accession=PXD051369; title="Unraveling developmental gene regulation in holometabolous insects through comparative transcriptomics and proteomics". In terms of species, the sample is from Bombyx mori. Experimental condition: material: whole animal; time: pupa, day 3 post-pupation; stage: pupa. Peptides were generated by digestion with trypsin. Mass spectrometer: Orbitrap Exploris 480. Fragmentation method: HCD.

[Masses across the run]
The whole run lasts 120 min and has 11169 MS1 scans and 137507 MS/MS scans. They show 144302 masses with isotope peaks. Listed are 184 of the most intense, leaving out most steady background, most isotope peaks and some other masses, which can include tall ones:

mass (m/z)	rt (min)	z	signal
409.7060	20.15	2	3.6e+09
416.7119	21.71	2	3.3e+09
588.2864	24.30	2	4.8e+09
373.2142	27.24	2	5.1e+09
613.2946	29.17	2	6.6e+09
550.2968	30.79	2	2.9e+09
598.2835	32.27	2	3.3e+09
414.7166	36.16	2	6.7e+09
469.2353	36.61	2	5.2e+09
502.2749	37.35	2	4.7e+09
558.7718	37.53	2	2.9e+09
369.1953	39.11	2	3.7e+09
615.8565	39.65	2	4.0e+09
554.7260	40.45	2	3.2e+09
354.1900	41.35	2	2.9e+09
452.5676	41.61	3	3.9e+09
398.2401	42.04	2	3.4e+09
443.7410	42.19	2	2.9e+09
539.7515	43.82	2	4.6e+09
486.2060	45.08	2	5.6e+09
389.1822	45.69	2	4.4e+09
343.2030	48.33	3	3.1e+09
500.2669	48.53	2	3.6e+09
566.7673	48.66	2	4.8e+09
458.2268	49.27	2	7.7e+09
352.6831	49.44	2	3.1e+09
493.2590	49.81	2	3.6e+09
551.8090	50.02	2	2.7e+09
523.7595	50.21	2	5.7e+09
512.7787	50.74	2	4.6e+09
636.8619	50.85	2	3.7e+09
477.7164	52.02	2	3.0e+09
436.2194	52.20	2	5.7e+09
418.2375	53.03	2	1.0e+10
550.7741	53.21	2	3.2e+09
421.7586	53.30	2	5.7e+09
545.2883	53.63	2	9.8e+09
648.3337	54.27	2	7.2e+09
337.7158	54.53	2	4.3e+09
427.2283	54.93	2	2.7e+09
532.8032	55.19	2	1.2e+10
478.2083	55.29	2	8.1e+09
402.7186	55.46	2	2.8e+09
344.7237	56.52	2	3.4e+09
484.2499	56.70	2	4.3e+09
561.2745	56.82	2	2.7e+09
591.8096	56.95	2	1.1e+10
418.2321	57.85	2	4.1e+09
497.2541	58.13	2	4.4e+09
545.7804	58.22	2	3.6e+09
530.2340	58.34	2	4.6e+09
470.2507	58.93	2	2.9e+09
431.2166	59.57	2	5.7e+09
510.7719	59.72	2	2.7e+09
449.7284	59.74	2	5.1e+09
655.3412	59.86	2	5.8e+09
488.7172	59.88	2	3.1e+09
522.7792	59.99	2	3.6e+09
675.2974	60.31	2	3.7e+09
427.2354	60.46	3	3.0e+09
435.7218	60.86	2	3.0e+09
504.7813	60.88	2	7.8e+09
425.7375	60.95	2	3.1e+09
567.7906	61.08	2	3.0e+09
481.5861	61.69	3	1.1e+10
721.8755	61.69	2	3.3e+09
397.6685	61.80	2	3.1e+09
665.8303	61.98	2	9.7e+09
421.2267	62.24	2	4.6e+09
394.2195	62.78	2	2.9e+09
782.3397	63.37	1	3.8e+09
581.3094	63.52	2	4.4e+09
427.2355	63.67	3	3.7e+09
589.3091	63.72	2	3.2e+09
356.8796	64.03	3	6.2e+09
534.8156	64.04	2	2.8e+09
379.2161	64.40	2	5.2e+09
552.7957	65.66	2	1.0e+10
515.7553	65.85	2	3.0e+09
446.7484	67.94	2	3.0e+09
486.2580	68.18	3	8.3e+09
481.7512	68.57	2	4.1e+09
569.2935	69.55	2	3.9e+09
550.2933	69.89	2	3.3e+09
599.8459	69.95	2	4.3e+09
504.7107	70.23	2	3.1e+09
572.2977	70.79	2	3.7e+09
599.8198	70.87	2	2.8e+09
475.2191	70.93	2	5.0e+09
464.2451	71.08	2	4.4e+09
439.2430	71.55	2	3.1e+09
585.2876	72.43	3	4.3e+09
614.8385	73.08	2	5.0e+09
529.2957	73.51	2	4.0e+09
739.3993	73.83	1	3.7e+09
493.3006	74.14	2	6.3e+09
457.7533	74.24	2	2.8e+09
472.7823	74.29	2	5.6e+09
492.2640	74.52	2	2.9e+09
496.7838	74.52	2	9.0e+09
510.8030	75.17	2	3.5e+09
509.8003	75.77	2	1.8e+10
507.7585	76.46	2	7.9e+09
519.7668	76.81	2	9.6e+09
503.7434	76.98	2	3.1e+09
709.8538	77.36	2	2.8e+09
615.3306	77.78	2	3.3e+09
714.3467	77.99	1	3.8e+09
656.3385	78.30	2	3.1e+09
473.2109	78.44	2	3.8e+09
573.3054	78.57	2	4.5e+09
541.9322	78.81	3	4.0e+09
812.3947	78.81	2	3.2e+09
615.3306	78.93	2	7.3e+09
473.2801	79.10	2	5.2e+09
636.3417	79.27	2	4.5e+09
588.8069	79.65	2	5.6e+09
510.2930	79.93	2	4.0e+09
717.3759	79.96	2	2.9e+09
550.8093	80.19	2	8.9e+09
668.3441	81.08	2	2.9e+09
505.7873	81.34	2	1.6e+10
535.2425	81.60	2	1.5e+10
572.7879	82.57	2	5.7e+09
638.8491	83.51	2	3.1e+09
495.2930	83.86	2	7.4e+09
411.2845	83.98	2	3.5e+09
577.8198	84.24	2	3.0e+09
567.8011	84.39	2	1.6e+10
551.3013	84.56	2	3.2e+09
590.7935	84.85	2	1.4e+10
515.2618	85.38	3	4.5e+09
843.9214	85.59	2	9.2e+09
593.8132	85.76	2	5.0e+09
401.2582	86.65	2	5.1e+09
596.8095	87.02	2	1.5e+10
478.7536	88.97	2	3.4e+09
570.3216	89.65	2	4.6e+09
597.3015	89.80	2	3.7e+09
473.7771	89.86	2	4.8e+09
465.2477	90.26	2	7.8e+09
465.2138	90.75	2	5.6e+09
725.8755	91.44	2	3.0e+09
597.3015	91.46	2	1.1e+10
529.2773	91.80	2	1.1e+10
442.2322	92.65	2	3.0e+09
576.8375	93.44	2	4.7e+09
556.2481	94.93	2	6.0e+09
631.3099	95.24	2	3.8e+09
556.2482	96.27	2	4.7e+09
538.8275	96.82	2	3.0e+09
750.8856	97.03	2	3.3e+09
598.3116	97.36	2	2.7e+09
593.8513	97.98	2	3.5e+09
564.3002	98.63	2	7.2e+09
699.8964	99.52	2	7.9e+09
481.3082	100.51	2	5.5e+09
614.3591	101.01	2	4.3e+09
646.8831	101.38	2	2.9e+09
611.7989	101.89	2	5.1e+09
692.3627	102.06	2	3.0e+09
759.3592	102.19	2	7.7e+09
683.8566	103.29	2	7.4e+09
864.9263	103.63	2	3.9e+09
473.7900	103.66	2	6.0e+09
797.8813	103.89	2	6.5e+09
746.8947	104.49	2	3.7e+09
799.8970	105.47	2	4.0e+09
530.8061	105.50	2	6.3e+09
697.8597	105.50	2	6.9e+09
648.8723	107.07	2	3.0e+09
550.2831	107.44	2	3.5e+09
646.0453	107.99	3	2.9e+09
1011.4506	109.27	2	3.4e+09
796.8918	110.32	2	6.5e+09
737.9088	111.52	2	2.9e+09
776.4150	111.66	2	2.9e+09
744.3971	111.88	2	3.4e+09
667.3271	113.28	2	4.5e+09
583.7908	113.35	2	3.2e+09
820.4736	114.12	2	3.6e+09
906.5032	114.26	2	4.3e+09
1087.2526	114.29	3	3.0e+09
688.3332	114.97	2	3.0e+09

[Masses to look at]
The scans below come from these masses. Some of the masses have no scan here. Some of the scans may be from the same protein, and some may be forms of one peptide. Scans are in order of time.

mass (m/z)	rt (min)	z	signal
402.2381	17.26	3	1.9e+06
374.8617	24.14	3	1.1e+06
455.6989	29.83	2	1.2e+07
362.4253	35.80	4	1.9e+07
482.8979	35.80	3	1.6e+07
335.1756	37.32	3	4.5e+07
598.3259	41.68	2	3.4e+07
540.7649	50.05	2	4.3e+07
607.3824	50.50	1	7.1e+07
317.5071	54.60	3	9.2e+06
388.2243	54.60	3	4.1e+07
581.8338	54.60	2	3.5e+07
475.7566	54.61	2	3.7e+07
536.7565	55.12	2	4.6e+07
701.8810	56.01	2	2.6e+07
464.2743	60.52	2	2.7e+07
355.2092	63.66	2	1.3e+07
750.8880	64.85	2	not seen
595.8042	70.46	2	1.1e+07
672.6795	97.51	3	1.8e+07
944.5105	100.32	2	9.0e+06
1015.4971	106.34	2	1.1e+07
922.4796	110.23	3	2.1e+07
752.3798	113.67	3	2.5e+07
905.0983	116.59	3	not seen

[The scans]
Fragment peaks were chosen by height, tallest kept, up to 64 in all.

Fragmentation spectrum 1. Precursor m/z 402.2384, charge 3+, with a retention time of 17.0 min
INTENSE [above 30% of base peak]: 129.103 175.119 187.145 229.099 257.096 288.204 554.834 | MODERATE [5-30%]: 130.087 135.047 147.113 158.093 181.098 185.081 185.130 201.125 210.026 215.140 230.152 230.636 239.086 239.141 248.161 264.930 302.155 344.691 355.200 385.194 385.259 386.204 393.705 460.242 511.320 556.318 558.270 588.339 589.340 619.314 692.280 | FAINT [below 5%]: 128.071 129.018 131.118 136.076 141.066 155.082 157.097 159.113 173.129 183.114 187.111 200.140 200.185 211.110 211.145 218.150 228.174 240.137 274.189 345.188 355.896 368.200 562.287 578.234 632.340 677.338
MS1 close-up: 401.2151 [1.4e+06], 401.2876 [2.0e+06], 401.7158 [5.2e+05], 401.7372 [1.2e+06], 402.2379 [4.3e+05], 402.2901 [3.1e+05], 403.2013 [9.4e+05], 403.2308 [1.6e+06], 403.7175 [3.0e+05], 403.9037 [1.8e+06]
Best match: unknown

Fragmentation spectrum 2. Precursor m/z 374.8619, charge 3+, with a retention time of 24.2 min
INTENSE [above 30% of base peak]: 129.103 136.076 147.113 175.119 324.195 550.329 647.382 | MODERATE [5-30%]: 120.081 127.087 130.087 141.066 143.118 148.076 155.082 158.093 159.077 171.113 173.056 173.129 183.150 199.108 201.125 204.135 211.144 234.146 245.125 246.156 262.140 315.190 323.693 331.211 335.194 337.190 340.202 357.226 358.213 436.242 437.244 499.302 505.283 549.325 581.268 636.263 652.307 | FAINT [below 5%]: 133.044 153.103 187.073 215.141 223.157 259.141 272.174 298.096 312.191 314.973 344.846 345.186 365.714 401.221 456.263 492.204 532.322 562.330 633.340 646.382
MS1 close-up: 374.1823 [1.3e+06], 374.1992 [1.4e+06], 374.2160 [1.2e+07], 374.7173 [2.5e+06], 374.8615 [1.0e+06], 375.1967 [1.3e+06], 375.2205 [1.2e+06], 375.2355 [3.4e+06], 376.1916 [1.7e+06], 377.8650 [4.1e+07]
Best match: no reliable match
Several fragments fit a peptide of similar m/z: TPLTTSK, charge 2, m/z 374.22; its peaks: 147.113 (y1), 199.108 (b2), 234.146 (y2), 312.191 (b3), 335.194 (y3), 436.242 (y4), 549.325 (y5), 646.382 (y6)

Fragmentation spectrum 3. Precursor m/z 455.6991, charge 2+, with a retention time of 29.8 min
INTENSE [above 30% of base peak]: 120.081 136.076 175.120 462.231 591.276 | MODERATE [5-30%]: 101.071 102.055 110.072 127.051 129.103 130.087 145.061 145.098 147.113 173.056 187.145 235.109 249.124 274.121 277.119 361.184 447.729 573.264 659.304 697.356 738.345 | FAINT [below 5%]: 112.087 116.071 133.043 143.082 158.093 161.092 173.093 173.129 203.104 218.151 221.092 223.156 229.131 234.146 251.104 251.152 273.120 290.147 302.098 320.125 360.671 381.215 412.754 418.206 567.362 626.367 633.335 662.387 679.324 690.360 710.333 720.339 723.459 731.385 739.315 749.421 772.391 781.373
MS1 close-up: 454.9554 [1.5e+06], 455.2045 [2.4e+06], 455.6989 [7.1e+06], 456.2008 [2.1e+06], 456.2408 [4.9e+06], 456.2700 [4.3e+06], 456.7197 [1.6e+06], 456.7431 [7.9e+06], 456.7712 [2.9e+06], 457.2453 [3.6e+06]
Best match: GDFETADR [99%]
Source protein: Coatomer subunit beta' (100379187, A0A8R2C5D3)
Explained peaks: 175.120 (y1), 290.147 (y2), 361.184 (y3), 462.231 (y4), 591.276 (y5), 738.345 (y6), 173.056 (b2), 320.125 (b3), 158.093 (y1-NH3), 273.120 (y2-NH3), 573.264 (y5-H2O), 720.339 (y6-H2O), 360.671 (y6-H2O^2+), 145.061 (a2), 145.098 (int TA-CO), 173.093 (int TA), 249.124 (int FE-CO), 277.119 (int FE), 102.055 (imm. E), 112.087 (imm. R-NH3), 120.081 (imm. F)

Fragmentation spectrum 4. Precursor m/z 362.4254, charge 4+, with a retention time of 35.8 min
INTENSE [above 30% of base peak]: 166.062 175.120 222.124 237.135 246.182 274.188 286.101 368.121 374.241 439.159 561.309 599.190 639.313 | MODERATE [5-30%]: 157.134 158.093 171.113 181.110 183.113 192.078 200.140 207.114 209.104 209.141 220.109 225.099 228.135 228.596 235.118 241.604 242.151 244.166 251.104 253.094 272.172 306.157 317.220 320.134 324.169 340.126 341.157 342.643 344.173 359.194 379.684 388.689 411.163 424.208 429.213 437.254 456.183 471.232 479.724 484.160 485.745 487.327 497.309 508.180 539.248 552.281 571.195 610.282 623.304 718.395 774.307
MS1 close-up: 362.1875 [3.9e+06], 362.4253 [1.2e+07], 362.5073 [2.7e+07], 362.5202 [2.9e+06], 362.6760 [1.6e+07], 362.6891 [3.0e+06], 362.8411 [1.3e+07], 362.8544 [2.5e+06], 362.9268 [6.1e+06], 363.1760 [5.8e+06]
Best match: VHSFEAHSDYVR [99%]
Source protein: Coatomer subunit beta' (100379187, A0A8R2C5D3)
Explained peaks: 175.120 (y1), 274.188 (y2), 437.254 (y3), 552.281 (y4), 639.313 (y5), 388.689 (y6^2+), 424.208 (y7^2+), 237.135 (b2), 324.169 (b3), 471.232 (b4), 158.093 (y1-NH3), 379.684 (y6-H2O^2+), 479.724 (y8-H2O^2+), 306.157 (b3-H2O), 209.141 (a2), 340.126 (int HSD), 411.163 (int AHSD)

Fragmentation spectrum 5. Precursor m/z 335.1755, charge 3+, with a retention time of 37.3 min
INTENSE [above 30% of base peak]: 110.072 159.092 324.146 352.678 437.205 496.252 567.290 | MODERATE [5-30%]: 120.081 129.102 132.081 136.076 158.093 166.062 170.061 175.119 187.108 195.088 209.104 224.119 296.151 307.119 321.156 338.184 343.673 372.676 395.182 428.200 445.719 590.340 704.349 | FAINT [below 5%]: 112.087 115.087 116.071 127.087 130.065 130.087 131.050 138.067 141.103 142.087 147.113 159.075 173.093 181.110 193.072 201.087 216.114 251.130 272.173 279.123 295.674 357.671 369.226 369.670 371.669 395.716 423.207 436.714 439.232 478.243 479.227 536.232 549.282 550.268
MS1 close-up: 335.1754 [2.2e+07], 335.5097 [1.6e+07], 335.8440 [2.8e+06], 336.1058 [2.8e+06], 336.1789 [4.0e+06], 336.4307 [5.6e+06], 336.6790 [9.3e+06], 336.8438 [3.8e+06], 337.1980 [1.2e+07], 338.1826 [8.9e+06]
Best match: IWHAGTYR [99%]
Source protein: Coatomer subunit beta' (100379187, A0A8R2C5D3)
Explained peaks: 175.119 (y1), 338.184 (y2), 439.232 (y3), 496.252 (y4), 567.290 (y5), 704.349 (y6), 352.678 (y6^2+), 445.719 (y7^2+), 158.093 (y1-NH3), 321.156 (y2-NH3), 478.243 (y4-H2O), 479.227 (y4-NH3), 549.282 (y5-H2O), 550.268 (y5-NH3), 343.673 (y6-H2O^2+), 436.714 (y7-H2O^2+), 437.205 (y7-NH3^2+), 159.075 (int GT), 181.110 (int HA-CO), 209.104 (int HA), 296.151 (int WH-CO), 324.146 (int WH), 395.182 (int WHA), 110.072 (imm. H), 112.087 (imm. R-NH3), 136.076 (imm. Y), 159.092 (imm. W)

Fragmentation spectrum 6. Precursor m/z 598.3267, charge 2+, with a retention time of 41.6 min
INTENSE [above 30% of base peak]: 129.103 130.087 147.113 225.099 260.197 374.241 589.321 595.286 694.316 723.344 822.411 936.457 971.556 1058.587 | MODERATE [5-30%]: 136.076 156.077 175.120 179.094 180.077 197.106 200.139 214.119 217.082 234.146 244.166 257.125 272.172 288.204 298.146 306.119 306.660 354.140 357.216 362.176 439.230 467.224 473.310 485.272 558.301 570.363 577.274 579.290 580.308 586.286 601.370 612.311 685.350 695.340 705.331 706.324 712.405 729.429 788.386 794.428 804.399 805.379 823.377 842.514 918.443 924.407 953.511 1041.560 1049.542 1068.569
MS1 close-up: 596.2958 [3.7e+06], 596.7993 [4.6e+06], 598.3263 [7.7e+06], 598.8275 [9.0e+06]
Best match: HSELQQVNLK [99%]
Source protein: Coatomer subunit beta' (100379187, A0A8R2C5D3)
Explained peaks: 147.113 (y1), 260.197 (y2), 374.241 (y3), 473.310 (y4), 601.370 (y5), 729.429 (y6), 842.514 (y7), 971.556 (y8), 1058.587 (y9), 225.099 (b2), 354.140 (b3), 467.224 (b4), 595.286 (b5), 298.146 (b5^2+), 723.344 (b6), 362.176 (b6^2+), 822.411 (b7), 936.457 (b8), 1049.542 (b9), 129.103 (y1-H2O), 130.087 (y1-NH3), 357.216 (y3-NH3), 712.405 (y6-NH3), 1041.560 (y9-NH3), 577.274 (b5-H2O), 705.331 (b6-H2O), 706.324 (b6-NH3), 804.399 (b7-H2O), 805.379 (b7-NH3), 918.443 (b8-H2O), 197.106 (a2), 439.230 (a4), 589.321 (p-H2O^2+), 214.119 (int VN), 217.082 (int SE), 257.125 (int QQ)

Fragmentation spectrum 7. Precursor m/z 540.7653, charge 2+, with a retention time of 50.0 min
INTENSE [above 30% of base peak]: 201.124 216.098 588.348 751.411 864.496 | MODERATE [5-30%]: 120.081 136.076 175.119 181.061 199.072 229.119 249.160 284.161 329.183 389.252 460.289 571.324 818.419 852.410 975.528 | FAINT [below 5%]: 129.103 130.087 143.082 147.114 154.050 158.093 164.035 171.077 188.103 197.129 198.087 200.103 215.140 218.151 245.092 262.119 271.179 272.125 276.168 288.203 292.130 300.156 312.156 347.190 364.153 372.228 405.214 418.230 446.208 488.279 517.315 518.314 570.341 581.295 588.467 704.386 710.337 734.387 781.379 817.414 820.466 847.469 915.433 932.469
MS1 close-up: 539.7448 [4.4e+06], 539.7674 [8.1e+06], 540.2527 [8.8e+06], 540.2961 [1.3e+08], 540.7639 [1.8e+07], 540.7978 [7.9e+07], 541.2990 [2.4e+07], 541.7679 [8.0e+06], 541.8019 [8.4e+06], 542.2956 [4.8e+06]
Best match: DIAAEYAEAK [99%]
Source protein: Coatomer subunit beta' (100379187, A0A8R2C5D3)
Explained peaks: 147.114 (y1), 218.151 (y2), 347.190 (y3), 418.230 (y4), 581.295 (y5), 710.337 (y6), 781.379 (y7), 852.410 (y8), 229.119 (b2), 300.156 (b3), 129.103 (y1-H2O), 130.087 (y1-NH3), 329.183 (y3-H2O), 201.124 (a2), 136.076 (imm. Y)

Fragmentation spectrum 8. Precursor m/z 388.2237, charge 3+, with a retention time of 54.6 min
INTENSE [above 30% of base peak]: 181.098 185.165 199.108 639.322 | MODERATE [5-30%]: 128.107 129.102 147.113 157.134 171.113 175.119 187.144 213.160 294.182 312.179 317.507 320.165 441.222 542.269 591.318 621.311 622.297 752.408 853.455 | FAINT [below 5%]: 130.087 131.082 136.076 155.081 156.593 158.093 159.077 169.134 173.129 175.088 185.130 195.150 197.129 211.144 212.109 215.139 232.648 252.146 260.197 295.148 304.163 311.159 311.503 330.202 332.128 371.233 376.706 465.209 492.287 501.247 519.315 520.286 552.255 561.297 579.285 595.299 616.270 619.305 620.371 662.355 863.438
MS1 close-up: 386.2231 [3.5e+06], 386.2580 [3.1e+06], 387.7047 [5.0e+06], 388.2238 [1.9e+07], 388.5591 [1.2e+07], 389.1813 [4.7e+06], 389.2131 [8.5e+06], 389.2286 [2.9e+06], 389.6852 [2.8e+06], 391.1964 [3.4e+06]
Best match: VLPTIPTEHR [99%]
Source protein: Coatomer subunit beta' (100379187, A0A8R2C5D3)
Explained peaks: 175.119 (y1), 312.179 (y2), 156.593 (y2^2+), 441.222 (y3), 542.269 (y4), 639.322 (y5), 320.165 (y5^2+), 752.408 (y6), 376.706 (y6^2+), 853.455 (y7), 317.507 (y8^3+), 213.160 (b2), 158.093 (y1-NH3), 212.109 (y3-H2O^2+), 621.311 (y5-H2O), 622.297 (y5-NH3), 311.159 (y5-H2O^2+), 195.150 (b2-H2O), 185.165 (a2), 171.113 (int PT-CO), 181.098 (int PT-H2O), 187.144 (int TI-CO), 197.129 (int TI-H2O), 199.108 (int PT), 211.144 (int LP), 215.139 (int TI), 465.209 (int PTEH)

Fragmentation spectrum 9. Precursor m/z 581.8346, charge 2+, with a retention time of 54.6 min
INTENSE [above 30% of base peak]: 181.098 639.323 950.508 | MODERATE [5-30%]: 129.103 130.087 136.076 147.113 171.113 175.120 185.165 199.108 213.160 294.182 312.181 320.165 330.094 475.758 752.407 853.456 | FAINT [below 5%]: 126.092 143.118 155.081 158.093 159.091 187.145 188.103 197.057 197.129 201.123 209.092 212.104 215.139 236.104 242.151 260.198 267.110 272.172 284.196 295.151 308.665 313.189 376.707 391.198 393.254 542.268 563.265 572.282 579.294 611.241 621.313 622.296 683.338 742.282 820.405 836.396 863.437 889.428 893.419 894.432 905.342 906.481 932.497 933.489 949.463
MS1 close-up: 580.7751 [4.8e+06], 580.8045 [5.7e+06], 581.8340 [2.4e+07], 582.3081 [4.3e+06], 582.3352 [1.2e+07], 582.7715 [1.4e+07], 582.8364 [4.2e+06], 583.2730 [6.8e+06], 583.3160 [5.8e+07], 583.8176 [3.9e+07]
Same neutral mass as scan 8, at another charge and at about the same time. Shared peaks include that scan's y1, y2, y4, y5, y5^2+, y6, y6^2+ and y7.
Best match: VLPTIPTEHR [99%]
Source protein: Coatomer subunit beta' (100379187, A0A8R2C5D3)
Explained peaks: 175.120 (y1), 312.181 (y2), 542.268 (y4), 639.323 (y5), 320.165 (y5^2+), 752.407 (y6), 376.707 (y6^2+), 853.456 (y7), 950.508 (y8), 475.758 (y8^2+), 213.160 (b2), 158.093 (y1-NH3), 295.151 (y2-NH3), 621.313 (y5-H2O), 622.296 (y5-NH3), 932.497 (y8-H2O), 933.489 (y8-NH3), 393.254 (b4-H2O), 185.165 (a2), 171.113 (int PT-CO), 181.098 (int PT-H2O), 187.145 (int TI-CO), 197.129 (int TI-H2O), 199.108 (int PT), 215.139 (int TI), 267.110 (int EH)

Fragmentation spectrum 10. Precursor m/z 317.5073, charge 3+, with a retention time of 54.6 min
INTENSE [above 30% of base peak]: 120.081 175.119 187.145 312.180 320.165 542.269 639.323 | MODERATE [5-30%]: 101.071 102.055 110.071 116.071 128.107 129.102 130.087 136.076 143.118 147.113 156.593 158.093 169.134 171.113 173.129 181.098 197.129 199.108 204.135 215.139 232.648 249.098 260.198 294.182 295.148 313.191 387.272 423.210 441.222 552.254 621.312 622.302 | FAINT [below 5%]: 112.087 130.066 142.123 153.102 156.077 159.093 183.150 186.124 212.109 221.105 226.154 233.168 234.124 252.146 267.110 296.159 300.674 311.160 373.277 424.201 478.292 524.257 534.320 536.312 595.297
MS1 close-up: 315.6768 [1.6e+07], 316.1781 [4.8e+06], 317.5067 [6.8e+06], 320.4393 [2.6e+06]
Against scan 8, the neutral mass is about 212.15 Da lighter. The two peak together, so the shorter may have broken off the longer in the ion source. The peaks in common include scan 8's y1, y2, y2^2+, y3, y4 and y5^2+.
Best match: PTIPTEHR [99%]
Source protein: Coatomer subunit beta' (100379187, A0A8R2C5D3)
Explained peaks: 175.119 (y1), 312.180 (y2), 156.593 (y2^2+), 441.222 (y3), 542.269 (y4), 320.165 (y5^2+), 199.108 (b2), 158.093 (y1-NH3), 423.210 (y3-H2O), 212.109 (y3-H2O^2+), 524.257 (y4-H2O), 311.160 (y5-H2O^2+), 181.098 (b2-H2O), 294.182 (b3-H2O), 171.113 (a2), 187.145 (int TI-CO), 197.129 (int TI-H2O), 215.139 (int TI), 249.098 (int EH-H2O), 267.110 (int EH), 102.055 (imm. E), 110.071 (imm. H), 112.087 (imm. R-NH3)

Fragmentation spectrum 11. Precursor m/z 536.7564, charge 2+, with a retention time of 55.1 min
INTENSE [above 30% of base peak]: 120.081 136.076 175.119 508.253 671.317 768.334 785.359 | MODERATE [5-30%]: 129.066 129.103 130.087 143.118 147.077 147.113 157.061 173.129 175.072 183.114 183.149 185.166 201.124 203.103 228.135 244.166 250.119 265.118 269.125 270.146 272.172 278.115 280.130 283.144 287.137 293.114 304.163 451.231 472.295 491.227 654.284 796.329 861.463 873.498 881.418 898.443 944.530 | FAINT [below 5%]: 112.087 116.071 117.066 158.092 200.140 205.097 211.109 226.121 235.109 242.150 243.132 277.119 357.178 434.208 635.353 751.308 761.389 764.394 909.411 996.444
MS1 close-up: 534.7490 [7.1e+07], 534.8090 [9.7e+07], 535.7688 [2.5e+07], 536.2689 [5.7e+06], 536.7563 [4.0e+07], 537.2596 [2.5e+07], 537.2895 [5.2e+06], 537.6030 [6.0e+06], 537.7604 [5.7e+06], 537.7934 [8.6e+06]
Best match: SSLNYGFER [99%]
Source protein: Coatomer subunit beta' (100379187, A0A8R2C5D3)
Explained peaks: 175.119 (y1), 304.163 (y2), 451.231 (y3), 508.253 (y4), 671.317 (y5), 785.359 (y6), 898.443 (y7), 175.072 (b2), 158.092 (y1-NH3), 287.137 (y2-NH3), 434.208 (y3-NH3), 491.227 (y4-NH3), 654.284 (y5-NH3), 768.334 (y6-NH3), 881.418 (y7-NH3), 157.061 (b2-H2O), 270.146 (b3-H2O), 147.077 (a2), 173.129 (int SL-CO), 183.114 (int SL-H2O), 200.140 (int LN-CO), 201.124 (int SL), 205.097 (int GF), 228.135 (int LN), 250.119 (int NY-CO), 277.119 (int FE), 278.115 (int NY), 112.087 (imm. R-NH3), 120.081 (imm. F), 136.076 (imm. Y)

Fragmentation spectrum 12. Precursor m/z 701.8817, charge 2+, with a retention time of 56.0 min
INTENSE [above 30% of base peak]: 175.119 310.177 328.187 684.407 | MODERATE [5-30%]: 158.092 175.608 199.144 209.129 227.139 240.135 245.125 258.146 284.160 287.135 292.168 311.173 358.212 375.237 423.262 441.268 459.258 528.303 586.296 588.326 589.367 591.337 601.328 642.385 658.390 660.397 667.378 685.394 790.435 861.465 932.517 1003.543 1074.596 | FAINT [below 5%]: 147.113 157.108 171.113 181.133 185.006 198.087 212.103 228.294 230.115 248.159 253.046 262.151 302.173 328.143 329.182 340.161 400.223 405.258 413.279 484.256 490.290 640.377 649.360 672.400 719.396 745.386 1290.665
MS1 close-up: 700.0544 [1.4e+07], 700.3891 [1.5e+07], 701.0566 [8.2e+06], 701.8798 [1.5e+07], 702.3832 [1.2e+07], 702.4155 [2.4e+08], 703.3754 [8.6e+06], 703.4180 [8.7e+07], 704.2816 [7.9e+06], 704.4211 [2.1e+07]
Best match: LGSAAAAAAQTELTK [99%]
Source protein: Coatomer subunit beta' (100379187, A0A8R2C5D3)
Explained peaks: 147.113 (y1), 248.159 (y2), 490.290 (y4), 591.337 (y5), 719.396 (y6), 790.435 (y7), 861.465 (y8), 932.517 (y9), 1003.543 (y10), 1074.596 (y11), 171.113 (b2), 258.146 (b3), 329.182 (b4), 400.223 (b5), 240.135 (b3-H2O), 311.173 (b4-H2O)

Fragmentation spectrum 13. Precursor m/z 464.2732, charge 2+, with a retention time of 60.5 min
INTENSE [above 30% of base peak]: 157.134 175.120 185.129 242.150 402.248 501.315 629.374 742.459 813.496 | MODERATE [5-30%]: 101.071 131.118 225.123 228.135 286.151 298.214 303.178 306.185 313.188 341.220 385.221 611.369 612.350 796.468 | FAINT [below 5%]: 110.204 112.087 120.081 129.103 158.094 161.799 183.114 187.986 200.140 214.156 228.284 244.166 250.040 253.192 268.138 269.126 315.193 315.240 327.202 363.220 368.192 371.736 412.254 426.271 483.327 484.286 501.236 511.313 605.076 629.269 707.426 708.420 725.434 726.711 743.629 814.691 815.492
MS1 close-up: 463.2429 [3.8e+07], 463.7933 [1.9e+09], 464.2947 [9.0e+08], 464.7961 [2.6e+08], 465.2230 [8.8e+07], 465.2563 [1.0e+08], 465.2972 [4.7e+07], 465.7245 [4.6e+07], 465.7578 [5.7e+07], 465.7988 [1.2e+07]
Best match: no peptide assigned
Several fragments fit a peptide of similar m/z: LALQVVQR, charge 2, m/z 463.79; its peaks: 175.120 (y1), 185.129 (b2), 298.214 (b3), 303.178 (y2), 402.248 (y3), 426.271 (b4), 501.315 (y4), 629.374 (y5), 742.459 (y6), 813.496 (y7)

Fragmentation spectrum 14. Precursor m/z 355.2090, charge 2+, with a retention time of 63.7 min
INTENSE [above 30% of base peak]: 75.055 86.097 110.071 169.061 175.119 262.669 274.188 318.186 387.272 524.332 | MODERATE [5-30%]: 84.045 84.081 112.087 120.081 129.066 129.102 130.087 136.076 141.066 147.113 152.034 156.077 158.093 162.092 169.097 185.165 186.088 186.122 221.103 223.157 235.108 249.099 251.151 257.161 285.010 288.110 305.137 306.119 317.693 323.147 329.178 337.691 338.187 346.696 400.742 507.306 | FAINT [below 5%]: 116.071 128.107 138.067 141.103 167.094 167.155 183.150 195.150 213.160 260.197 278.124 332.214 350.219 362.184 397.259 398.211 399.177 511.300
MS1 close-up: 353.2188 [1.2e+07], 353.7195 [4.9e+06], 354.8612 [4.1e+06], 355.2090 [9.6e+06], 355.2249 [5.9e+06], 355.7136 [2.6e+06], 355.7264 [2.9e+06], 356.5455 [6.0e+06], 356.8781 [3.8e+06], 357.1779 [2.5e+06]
Best match: no reliable match

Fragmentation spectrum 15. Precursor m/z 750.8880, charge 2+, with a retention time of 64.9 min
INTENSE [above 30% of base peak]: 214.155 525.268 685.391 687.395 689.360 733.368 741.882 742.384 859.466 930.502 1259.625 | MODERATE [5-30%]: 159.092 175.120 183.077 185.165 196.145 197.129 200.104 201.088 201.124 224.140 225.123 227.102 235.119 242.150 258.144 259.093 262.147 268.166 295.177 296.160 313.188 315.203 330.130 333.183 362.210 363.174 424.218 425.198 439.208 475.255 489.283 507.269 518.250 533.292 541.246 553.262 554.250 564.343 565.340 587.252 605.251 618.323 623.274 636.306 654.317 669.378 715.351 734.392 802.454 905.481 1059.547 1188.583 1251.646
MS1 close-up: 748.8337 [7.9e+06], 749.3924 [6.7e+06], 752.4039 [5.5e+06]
Best match: QLAEEAGLAEGVASR [99%]
Source protein: Coatomer subunit beta' (100379187, A0A8R2C5D3)
Explained peaks: 175.120 (y1), 489.283 (y5), 618.323 (y6), 689.360 (y7), 859.466 (y9), 930.502 (y10), 1059.547 (y11), 1188.583 (y12), 1259.625 (y13), 242.150 (b2), 313.188 (b3), 224.140 (b2-H2O), 225.123 (b2-NH3), 295.177 (b3-H2O), 296.160 (b3-NH3), 424.218 (b4-H2O), 553.262 (b5-H2O), 554.250 (b5-NH3), 214.155 (a2), 741.882 (p-H2O^2+), 183.077 (int AE-H2O), 201.088 (int AE), 258.144 (int VAS), 259.093 (int EE), 330.130 (int AEE), 742.384 (p-H2O^2+ isotope)

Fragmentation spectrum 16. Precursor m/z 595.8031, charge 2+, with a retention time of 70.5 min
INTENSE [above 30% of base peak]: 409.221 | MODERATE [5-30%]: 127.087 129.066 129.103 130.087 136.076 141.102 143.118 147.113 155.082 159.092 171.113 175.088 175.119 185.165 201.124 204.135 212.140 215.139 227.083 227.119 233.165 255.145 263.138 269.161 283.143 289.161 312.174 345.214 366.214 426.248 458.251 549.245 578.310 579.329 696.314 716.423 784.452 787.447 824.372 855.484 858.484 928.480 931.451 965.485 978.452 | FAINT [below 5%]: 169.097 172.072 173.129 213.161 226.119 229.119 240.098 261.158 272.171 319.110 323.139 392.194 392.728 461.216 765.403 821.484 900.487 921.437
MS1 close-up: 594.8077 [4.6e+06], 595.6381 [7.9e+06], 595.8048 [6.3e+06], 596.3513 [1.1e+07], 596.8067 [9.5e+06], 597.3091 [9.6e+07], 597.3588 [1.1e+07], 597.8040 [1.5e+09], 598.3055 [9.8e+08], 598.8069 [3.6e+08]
Best match: VLGPQFMENR [99%]
Source protein: Elongation of very long chain fatty acids protein (A0A8R2M6M9)
Explained peaks: 175.119 (y1), 289.161 (y2), 549.245 (y4), 696.314 (y5), 824.372 (y6), 921.437 (y7), 461.216 (y7^2+), 978.452 (y8), 213.161 (b2), 185.165 (a2)

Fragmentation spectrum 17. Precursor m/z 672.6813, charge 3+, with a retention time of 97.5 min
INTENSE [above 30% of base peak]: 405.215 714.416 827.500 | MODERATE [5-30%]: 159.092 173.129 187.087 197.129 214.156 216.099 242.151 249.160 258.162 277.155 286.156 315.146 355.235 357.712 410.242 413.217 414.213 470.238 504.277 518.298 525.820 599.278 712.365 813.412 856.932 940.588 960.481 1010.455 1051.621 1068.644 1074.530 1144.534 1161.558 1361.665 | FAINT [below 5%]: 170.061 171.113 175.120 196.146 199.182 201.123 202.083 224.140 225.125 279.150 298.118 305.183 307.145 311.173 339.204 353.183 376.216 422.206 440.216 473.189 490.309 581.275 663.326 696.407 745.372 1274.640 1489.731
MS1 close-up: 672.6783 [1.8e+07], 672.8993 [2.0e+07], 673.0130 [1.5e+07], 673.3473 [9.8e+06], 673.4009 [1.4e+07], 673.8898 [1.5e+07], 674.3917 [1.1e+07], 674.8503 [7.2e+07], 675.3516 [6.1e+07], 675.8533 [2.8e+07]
Best match: VWQLGASISNFTLEGHEK [99%]
Source protein: Coatomer subunit beta' (100379187, A0A8R2C5D3)
Explained peaks: 413.217 (y3), 470.238 (y4), 599.278 (y5), 712.365 (y6), 813.412 (y7), 960.481 (y8), 1074.530 (y9), 1161.558 (y10), 581.275 (y10^2+), 1274.640 (y11), 1361.665 (y12), 1489.731 (y14), 745.372 (y14^2+), 286.156 (b2), 414.213 (b3), 1144.534 (y10-NH3), 856.932 (y16-H2O^2+), 258.162 (a2), 216.099 (int GAS), 242.151 (int LGA), 159.092 (imm. W)
Likely co-fragmented peptide: YLQIIPLGAASAK, charge 2, m/z 672.90; its peaks: 277.155 (b2), 305.183 (y3), 405.215 (b3), 504.277 (y6), 518.298 (b4), 714.416 (y8), 827.500 (y9), 940.588 (y10), 1068.644 (y11)

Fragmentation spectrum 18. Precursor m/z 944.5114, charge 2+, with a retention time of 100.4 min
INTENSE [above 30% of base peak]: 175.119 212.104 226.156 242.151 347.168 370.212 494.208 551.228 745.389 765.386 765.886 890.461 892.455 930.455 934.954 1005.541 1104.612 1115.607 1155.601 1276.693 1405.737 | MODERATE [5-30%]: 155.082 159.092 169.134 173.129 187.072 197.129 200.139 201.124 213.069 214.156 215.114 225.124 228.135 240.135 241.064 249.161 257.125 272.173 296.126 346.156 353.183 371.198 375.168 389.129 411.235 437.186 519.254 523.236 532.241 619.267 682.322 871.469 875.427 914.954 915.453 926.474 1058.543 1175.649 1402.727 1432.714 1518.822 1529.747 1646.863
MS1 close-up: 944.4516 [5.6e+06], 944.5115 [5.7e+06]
Best match: LQQLETAVLPLYGDTAR [99%]
Source protein: Exocyst complex component 7 (A0A8R2QYY1)
Explained peaks: 175.119 (y1), 519.254 (y5), 682.322 (y6), 892.455 (y8), 1005.541 (y9), 1104.612 (y10), 1175.649 (y11), 1276.693 (y12), 1405.737 (y13), 1518.822 (y14), 242.151 (b2), 370.212 (b3), 875.427 (y8-NH3), 225.124 (b2-NH3), 353.183 (b3-NH3), 214.156 (a2)

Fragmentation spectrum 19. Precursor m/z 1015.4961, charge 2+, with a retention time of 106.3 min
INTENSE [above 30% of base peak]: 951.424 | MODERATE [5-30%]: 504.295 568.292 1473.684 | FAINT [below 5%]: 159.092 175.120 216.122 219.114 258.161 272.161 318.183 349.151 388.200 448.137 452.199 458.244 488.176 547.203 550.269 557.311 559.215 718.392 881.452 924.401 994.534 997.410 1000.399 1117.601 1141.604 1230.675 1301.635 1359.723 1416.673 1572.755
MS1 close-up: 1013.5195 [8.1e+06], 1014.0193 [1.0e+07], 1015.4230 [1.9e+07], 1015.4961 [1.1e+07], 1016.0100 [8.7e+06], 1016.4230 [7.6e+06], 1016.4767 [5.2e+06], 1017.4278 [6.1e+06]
Best match: TGIWVGDC(cam)FIYTNTLNR [99%]
Source protein: Coatomer subunit beta' (100379187, A0A8R2C5D3)
Explained peaks: 175.120 (y1), 718.392 (y6), 881.452 (y7), 994.534 (y8), 1141.604 (y9), 1301.635 (y10), 1416.673 (y11), 1473.684 (y12), 1572.755 (y13), 272.161 (b3), 458.244 (b4), 557.311 (b5), 159.092 (imm. W)

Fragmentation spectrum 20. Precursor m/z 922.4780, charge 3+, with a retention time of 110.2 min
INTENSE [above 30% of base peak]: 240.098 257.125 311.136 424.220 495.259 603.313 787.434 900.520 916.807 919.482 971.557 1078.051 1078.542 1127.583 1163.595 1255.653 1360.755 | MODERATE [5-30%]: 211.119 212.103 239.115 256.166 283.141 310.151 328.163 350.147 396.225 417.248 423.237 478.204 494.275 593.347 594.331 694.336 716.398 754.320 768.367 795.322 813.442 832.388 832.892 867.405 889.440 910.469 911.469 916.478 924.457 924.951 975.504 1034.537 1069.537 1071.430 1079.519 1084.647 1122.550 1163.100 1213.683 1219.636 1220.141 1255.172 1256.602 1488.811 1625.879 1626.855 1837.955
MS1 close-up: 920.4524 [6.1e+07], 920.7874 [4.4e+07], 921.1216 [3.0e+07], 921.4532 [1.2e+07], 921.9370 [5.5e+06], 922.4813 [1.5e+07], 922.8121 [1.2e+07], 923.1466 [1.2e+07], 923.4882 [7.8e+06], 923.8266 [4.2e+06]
Best match: QQALAVSTEPDHQFELALALGELER [99%]
Source protein: Coatomer subunit beta' (100379187, A0A8R2C5D3)
Explained peaks: 417.248 (y3), 603.313 (y5), 716.398 (y6), 787.434 (y7), 900.520 (y8), 971.557 (y9), 1084.647 (y10), 1213.683 (y11), 1360.755 (y12), 1488.811 (y13), 1625.879 (y14), 813.442 (y14^2+), 1837.955 (y16), 919.482 (y16^2+), 1034.537 (y18^2+), 1078.051 (y19^2+), 1127.583 (y20^2+), 1163.100 (y21^2+), 1219.636 (y22^2+), 1255.172 (y23^2+), 257.125 (b2), 328.163 (b3), 1069.537 (y19-NH3^2+), 239.115 (b2-H2O), 240.098 (b2-NH3), 310.151 (b3-H2O), 311.136 (b3-NH3), 423.237 (b4-H2O), 424.220 (b4-NH3), 494.275 (b5-H2O), 495.259 (b5-NH3), 593.347 (b6-H2O), 594.331 (b6-NH3), 910.469 (b9-H2O), 1122.550 (b11-H2O), 694.336 (b13-H2O^2+), 768.367 (b14-NH3^2+), 832.388 (b15-H2O^2+), 832.892 (b15-NH3^2+), 889.440 (b16-NH3^2+), 924.457 (b17-H2O^2+), 924.951 (b17-NH3^2+), 916.478 (p-H2O^3+), 916.807 (p-NH3^3+), 256.166 (int ALA), 350.147 (int PDH), 478.204 (int PDHQ), 754.320 (int PDHQFE), 911.469 (b9-H2O isotope), 1163.595 (y21^2+ isotope), 1220.141 (y22^2+ isotope)

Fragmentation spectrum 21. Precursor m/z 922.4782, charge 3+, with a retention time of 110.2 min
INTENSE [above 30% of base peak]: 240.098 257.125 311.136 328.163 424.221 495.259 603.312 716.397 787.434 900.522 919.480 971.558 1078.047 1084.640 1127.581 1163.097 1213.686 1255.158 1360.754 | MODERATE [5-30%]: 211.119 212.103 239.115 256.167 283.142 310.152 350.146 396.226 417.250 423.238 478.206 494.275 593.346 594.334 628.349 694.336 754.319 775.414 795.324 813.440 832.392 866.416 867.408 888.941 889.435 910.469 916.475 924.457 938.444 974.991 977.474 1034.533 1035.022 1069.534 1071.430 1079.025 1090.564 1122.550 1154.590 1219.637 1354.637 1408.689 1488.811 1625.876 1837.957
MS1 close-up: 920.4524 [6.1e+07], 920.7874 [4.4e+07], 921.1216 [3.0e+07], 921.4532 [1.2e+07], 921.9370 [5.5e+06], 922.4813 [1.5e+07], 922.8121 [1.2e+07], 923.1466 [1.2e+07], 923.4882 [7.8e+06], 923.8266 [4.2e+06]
Same precursor as scan 20 and at about the same time. The peaks in common include that scan's y16, y16^2+, y18^2+, y19^2+, y20^2+, y21^2+, y22^2+ and y23^2+.
Best match: QQALAVSTEPDHQFELALALGELER [99%]
Source protein: Coatomer subunit beta' (100379187, A0A8R2C5D3)
Explained peaks: 417.250 (y3), 603.312 (y5), 716.397 (y6), 787.434 (y7), 900.522 (y8), 971.558 (y9), 1084.640 (y10), 1213.686 (y11), 1360.754 (y12), 1488.811 (y13), 1625.876 (y14), 813.440 (y14^2+), 1837.957 (y16), 919.480 (y16^2+), 1034.533 (y18^2+), 1078.047 (y19^2+), 1127.581 (y20^2+), 1163.097 (y21^2+), 1219.637 (y22^2+), 1255.158 (y23^2+), 257.125 (b2), 328.163 (b3), 974.991 (y17-H2O^2+), 1069.534 (y19-NH3^2+), 1154.590 (y21-NH3^2+), 239.115 (b2-H2O), 240.098 (b2-NH3), 310.152 (b3-H2O), 311.136 (b3-NH3), 423.238 (b4-H2O), 424.221 (b4-NH3), 494.275 (b5-H2O), 495.259 (b5-NH3), 593.346 (b6-H2O), 594.334 (b6-NH3), 910.469 (b9-H2O), 1122.550 (b11-H2O), 694.336 (b13-H2O^2+), 832.392 (b15-H2O^2+), 888.941 (b16-H2O^2+), 889.435 (b16-NH3^2+), 924.457 (b17-H2O^2+), 916.475 (p-H2O^3+), 256.167 (int ALA), 350.146 (int PDH), 478.206 (int PDHQ), 754.319 (int PDHQFE)

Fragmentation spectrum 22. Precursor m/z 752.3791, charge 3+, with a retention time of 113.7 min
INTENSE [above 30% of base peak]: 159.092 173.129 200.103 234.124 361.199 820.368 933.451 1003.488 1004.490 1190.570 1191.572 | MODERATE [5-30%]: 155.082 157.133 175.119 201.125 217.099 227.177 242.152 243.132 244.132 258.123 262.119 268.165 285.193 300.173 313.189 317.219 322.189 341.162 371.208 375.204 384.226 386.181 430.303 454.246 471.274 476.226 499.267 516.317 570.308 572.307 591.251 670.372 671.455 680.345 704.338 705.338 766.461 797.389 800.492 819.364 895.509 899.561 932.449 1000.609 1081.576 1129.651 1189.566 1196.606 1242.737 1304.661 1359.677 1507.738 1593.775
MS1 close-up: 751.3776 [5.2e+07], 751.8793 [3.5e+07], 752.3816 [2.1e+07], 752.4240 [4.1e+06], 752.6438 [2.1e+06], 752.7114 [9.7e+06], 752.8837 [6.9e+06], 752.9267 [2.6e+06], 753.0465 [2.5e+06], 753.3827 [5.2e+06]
Best match: SISGVAFSFYDWEHLELVR [99%]
Source protein: Coatomer subunit beta' (100379187, A0A8R2C5D3)
Explained peaks: 175.119 (y1), 516.317 (y4), 766.461 (y6), 895.509 (y7), 1081.576 (y8), 1196.606 (y9), 1359.677 (y10), 680.345 (y10^2+), 1593.775 (y12), 797.389 (y12^2+), 201.125 (b2), 173.129 (a2), 159.092 (imm. W)
Likely co-fragmented peptide: NFLETVELQIGLK, charge 2, m/z 752.43; its peaks: 262.119 (b2), 317.219 (y3), 375.204 (b3), 430.303 (y4), 800.492 (y7), 899.561 (y8), 1000.609 (y9), 1129.651 (y10), 1242.737 (y11)

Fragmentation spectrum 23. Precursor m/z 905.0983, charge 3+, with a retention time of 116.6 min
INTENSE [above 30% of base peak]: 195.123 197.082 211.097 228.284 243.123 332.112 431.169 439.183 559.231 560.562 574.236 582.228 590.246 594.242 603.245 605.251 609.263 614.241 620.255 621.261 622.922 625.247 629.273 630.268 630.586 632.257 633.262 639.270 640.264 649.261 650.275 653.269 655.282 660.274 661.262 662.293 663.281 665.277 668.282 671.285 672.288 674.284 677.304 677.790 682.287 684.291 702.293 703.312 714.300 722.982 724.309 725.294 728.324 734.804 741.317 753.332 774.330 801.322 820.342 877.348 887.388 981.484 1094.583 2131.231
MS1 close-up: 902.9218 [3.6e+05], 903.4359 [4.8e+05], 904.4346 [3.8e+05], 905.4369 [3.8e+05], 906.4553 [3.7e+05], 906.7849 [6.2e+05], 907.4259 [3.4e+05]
Best match: unknown

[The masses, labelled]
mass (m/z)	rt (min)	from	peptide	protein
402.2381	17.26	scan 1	no label	-
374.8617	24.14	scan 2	no label	-
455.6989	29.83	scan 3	GDFETADR	Coatomer subunit beta' (A0A8R2C5D3)
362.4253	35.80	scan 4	VHSFEAHSDYVR	Coatomer subunit beta' (A0A8R2C5D3)
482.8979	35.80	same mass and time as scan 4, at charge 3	VHSFEAHSDYVR	Coatomer subunit beta' (A0A8R2C5D3)
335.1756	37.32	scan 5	IWHAGTYR	Coatomer subunit beta' (A0A8R2C5D3)
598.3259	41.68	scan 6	HSELQQVNLK	Coatomer subunit beta' (A0A8R2C5D3)
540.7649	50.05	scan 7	DIAAEYAEAK	Coatomer subunit beta' (A0A8R2C5D3)
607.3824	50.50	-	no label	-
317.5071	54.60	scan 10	PTIPTEHR	Coatomer subunit beta' (A0A8R2C5D3)
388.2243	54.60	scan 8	VLPTIPTEHR	Coatomer subunit beta' (A0A8R2C5D3)
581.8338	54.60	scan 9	VLPTIPTEHR	Coatomer subunit beta' (A0A8R2C5D3)
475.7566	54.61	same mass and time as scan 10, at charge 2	PTIPTEHR	Coatomer subunit beta' (A0A8R2C5D3)
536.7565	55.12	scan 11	SSLNYGFER	Coatomer subunit beta' (A0A8R2C5D3)
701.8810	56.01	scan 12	LGSAAAAAAQTELTK	Coatomer subunit beta' (A0A8R2C5D3)
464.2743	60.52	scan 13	no label	-
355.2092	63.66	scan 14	no label	-
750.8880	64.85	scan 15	QLAEEAGLAEGVASR	Coatomer subunit beta' (A0A8R2C5D3)
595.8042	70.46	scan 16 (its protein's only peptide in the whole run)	VLGPQFMENR	Elongation of very long chain fatty acids protein (A0A8R2M6M9) (rests on one peptide)
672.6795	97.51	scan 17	VWQLGASISNFTLEGHEK	Coatomer subunit beta' (A0A8R2C5D3)
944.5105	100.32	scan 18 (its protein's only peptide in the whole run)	LQQLETAVLPLYGDTAR	Exocyst complex component 7 (A0A8R2QYY1) (rests on one peptide)
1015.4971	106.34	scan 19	TGIWVGDC(cam)FIYTNTLNR	Coatomer subunit beta' (A0A8R2C5D3)
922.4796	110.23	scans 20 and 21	QQALAVSTEPDHQFELALALGELER	Coatomer subunit beta' (A0A8R2C5D3)
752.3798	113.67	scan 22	SISGVAFSFYDWEHLELVR	Coatomer subunit beta' (A0A8R2C5D3)
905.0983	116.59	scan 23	no label	-

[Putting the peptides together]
- Scans 3, 4, 5, 6, 7, 8, 9, 10, 11, 12, 15, 17, 19, 20, 21 and 22: 14 peptides of Coatomer subunit beta' (100379187, A0A8R2C5D3). These scans cover residues 92-103, 169-186, 255-262, 265-273, 320-329, 449-467, 534-550, 609-626, 640-664, 667-681, 690-704 and 854-863 of its 939 residues.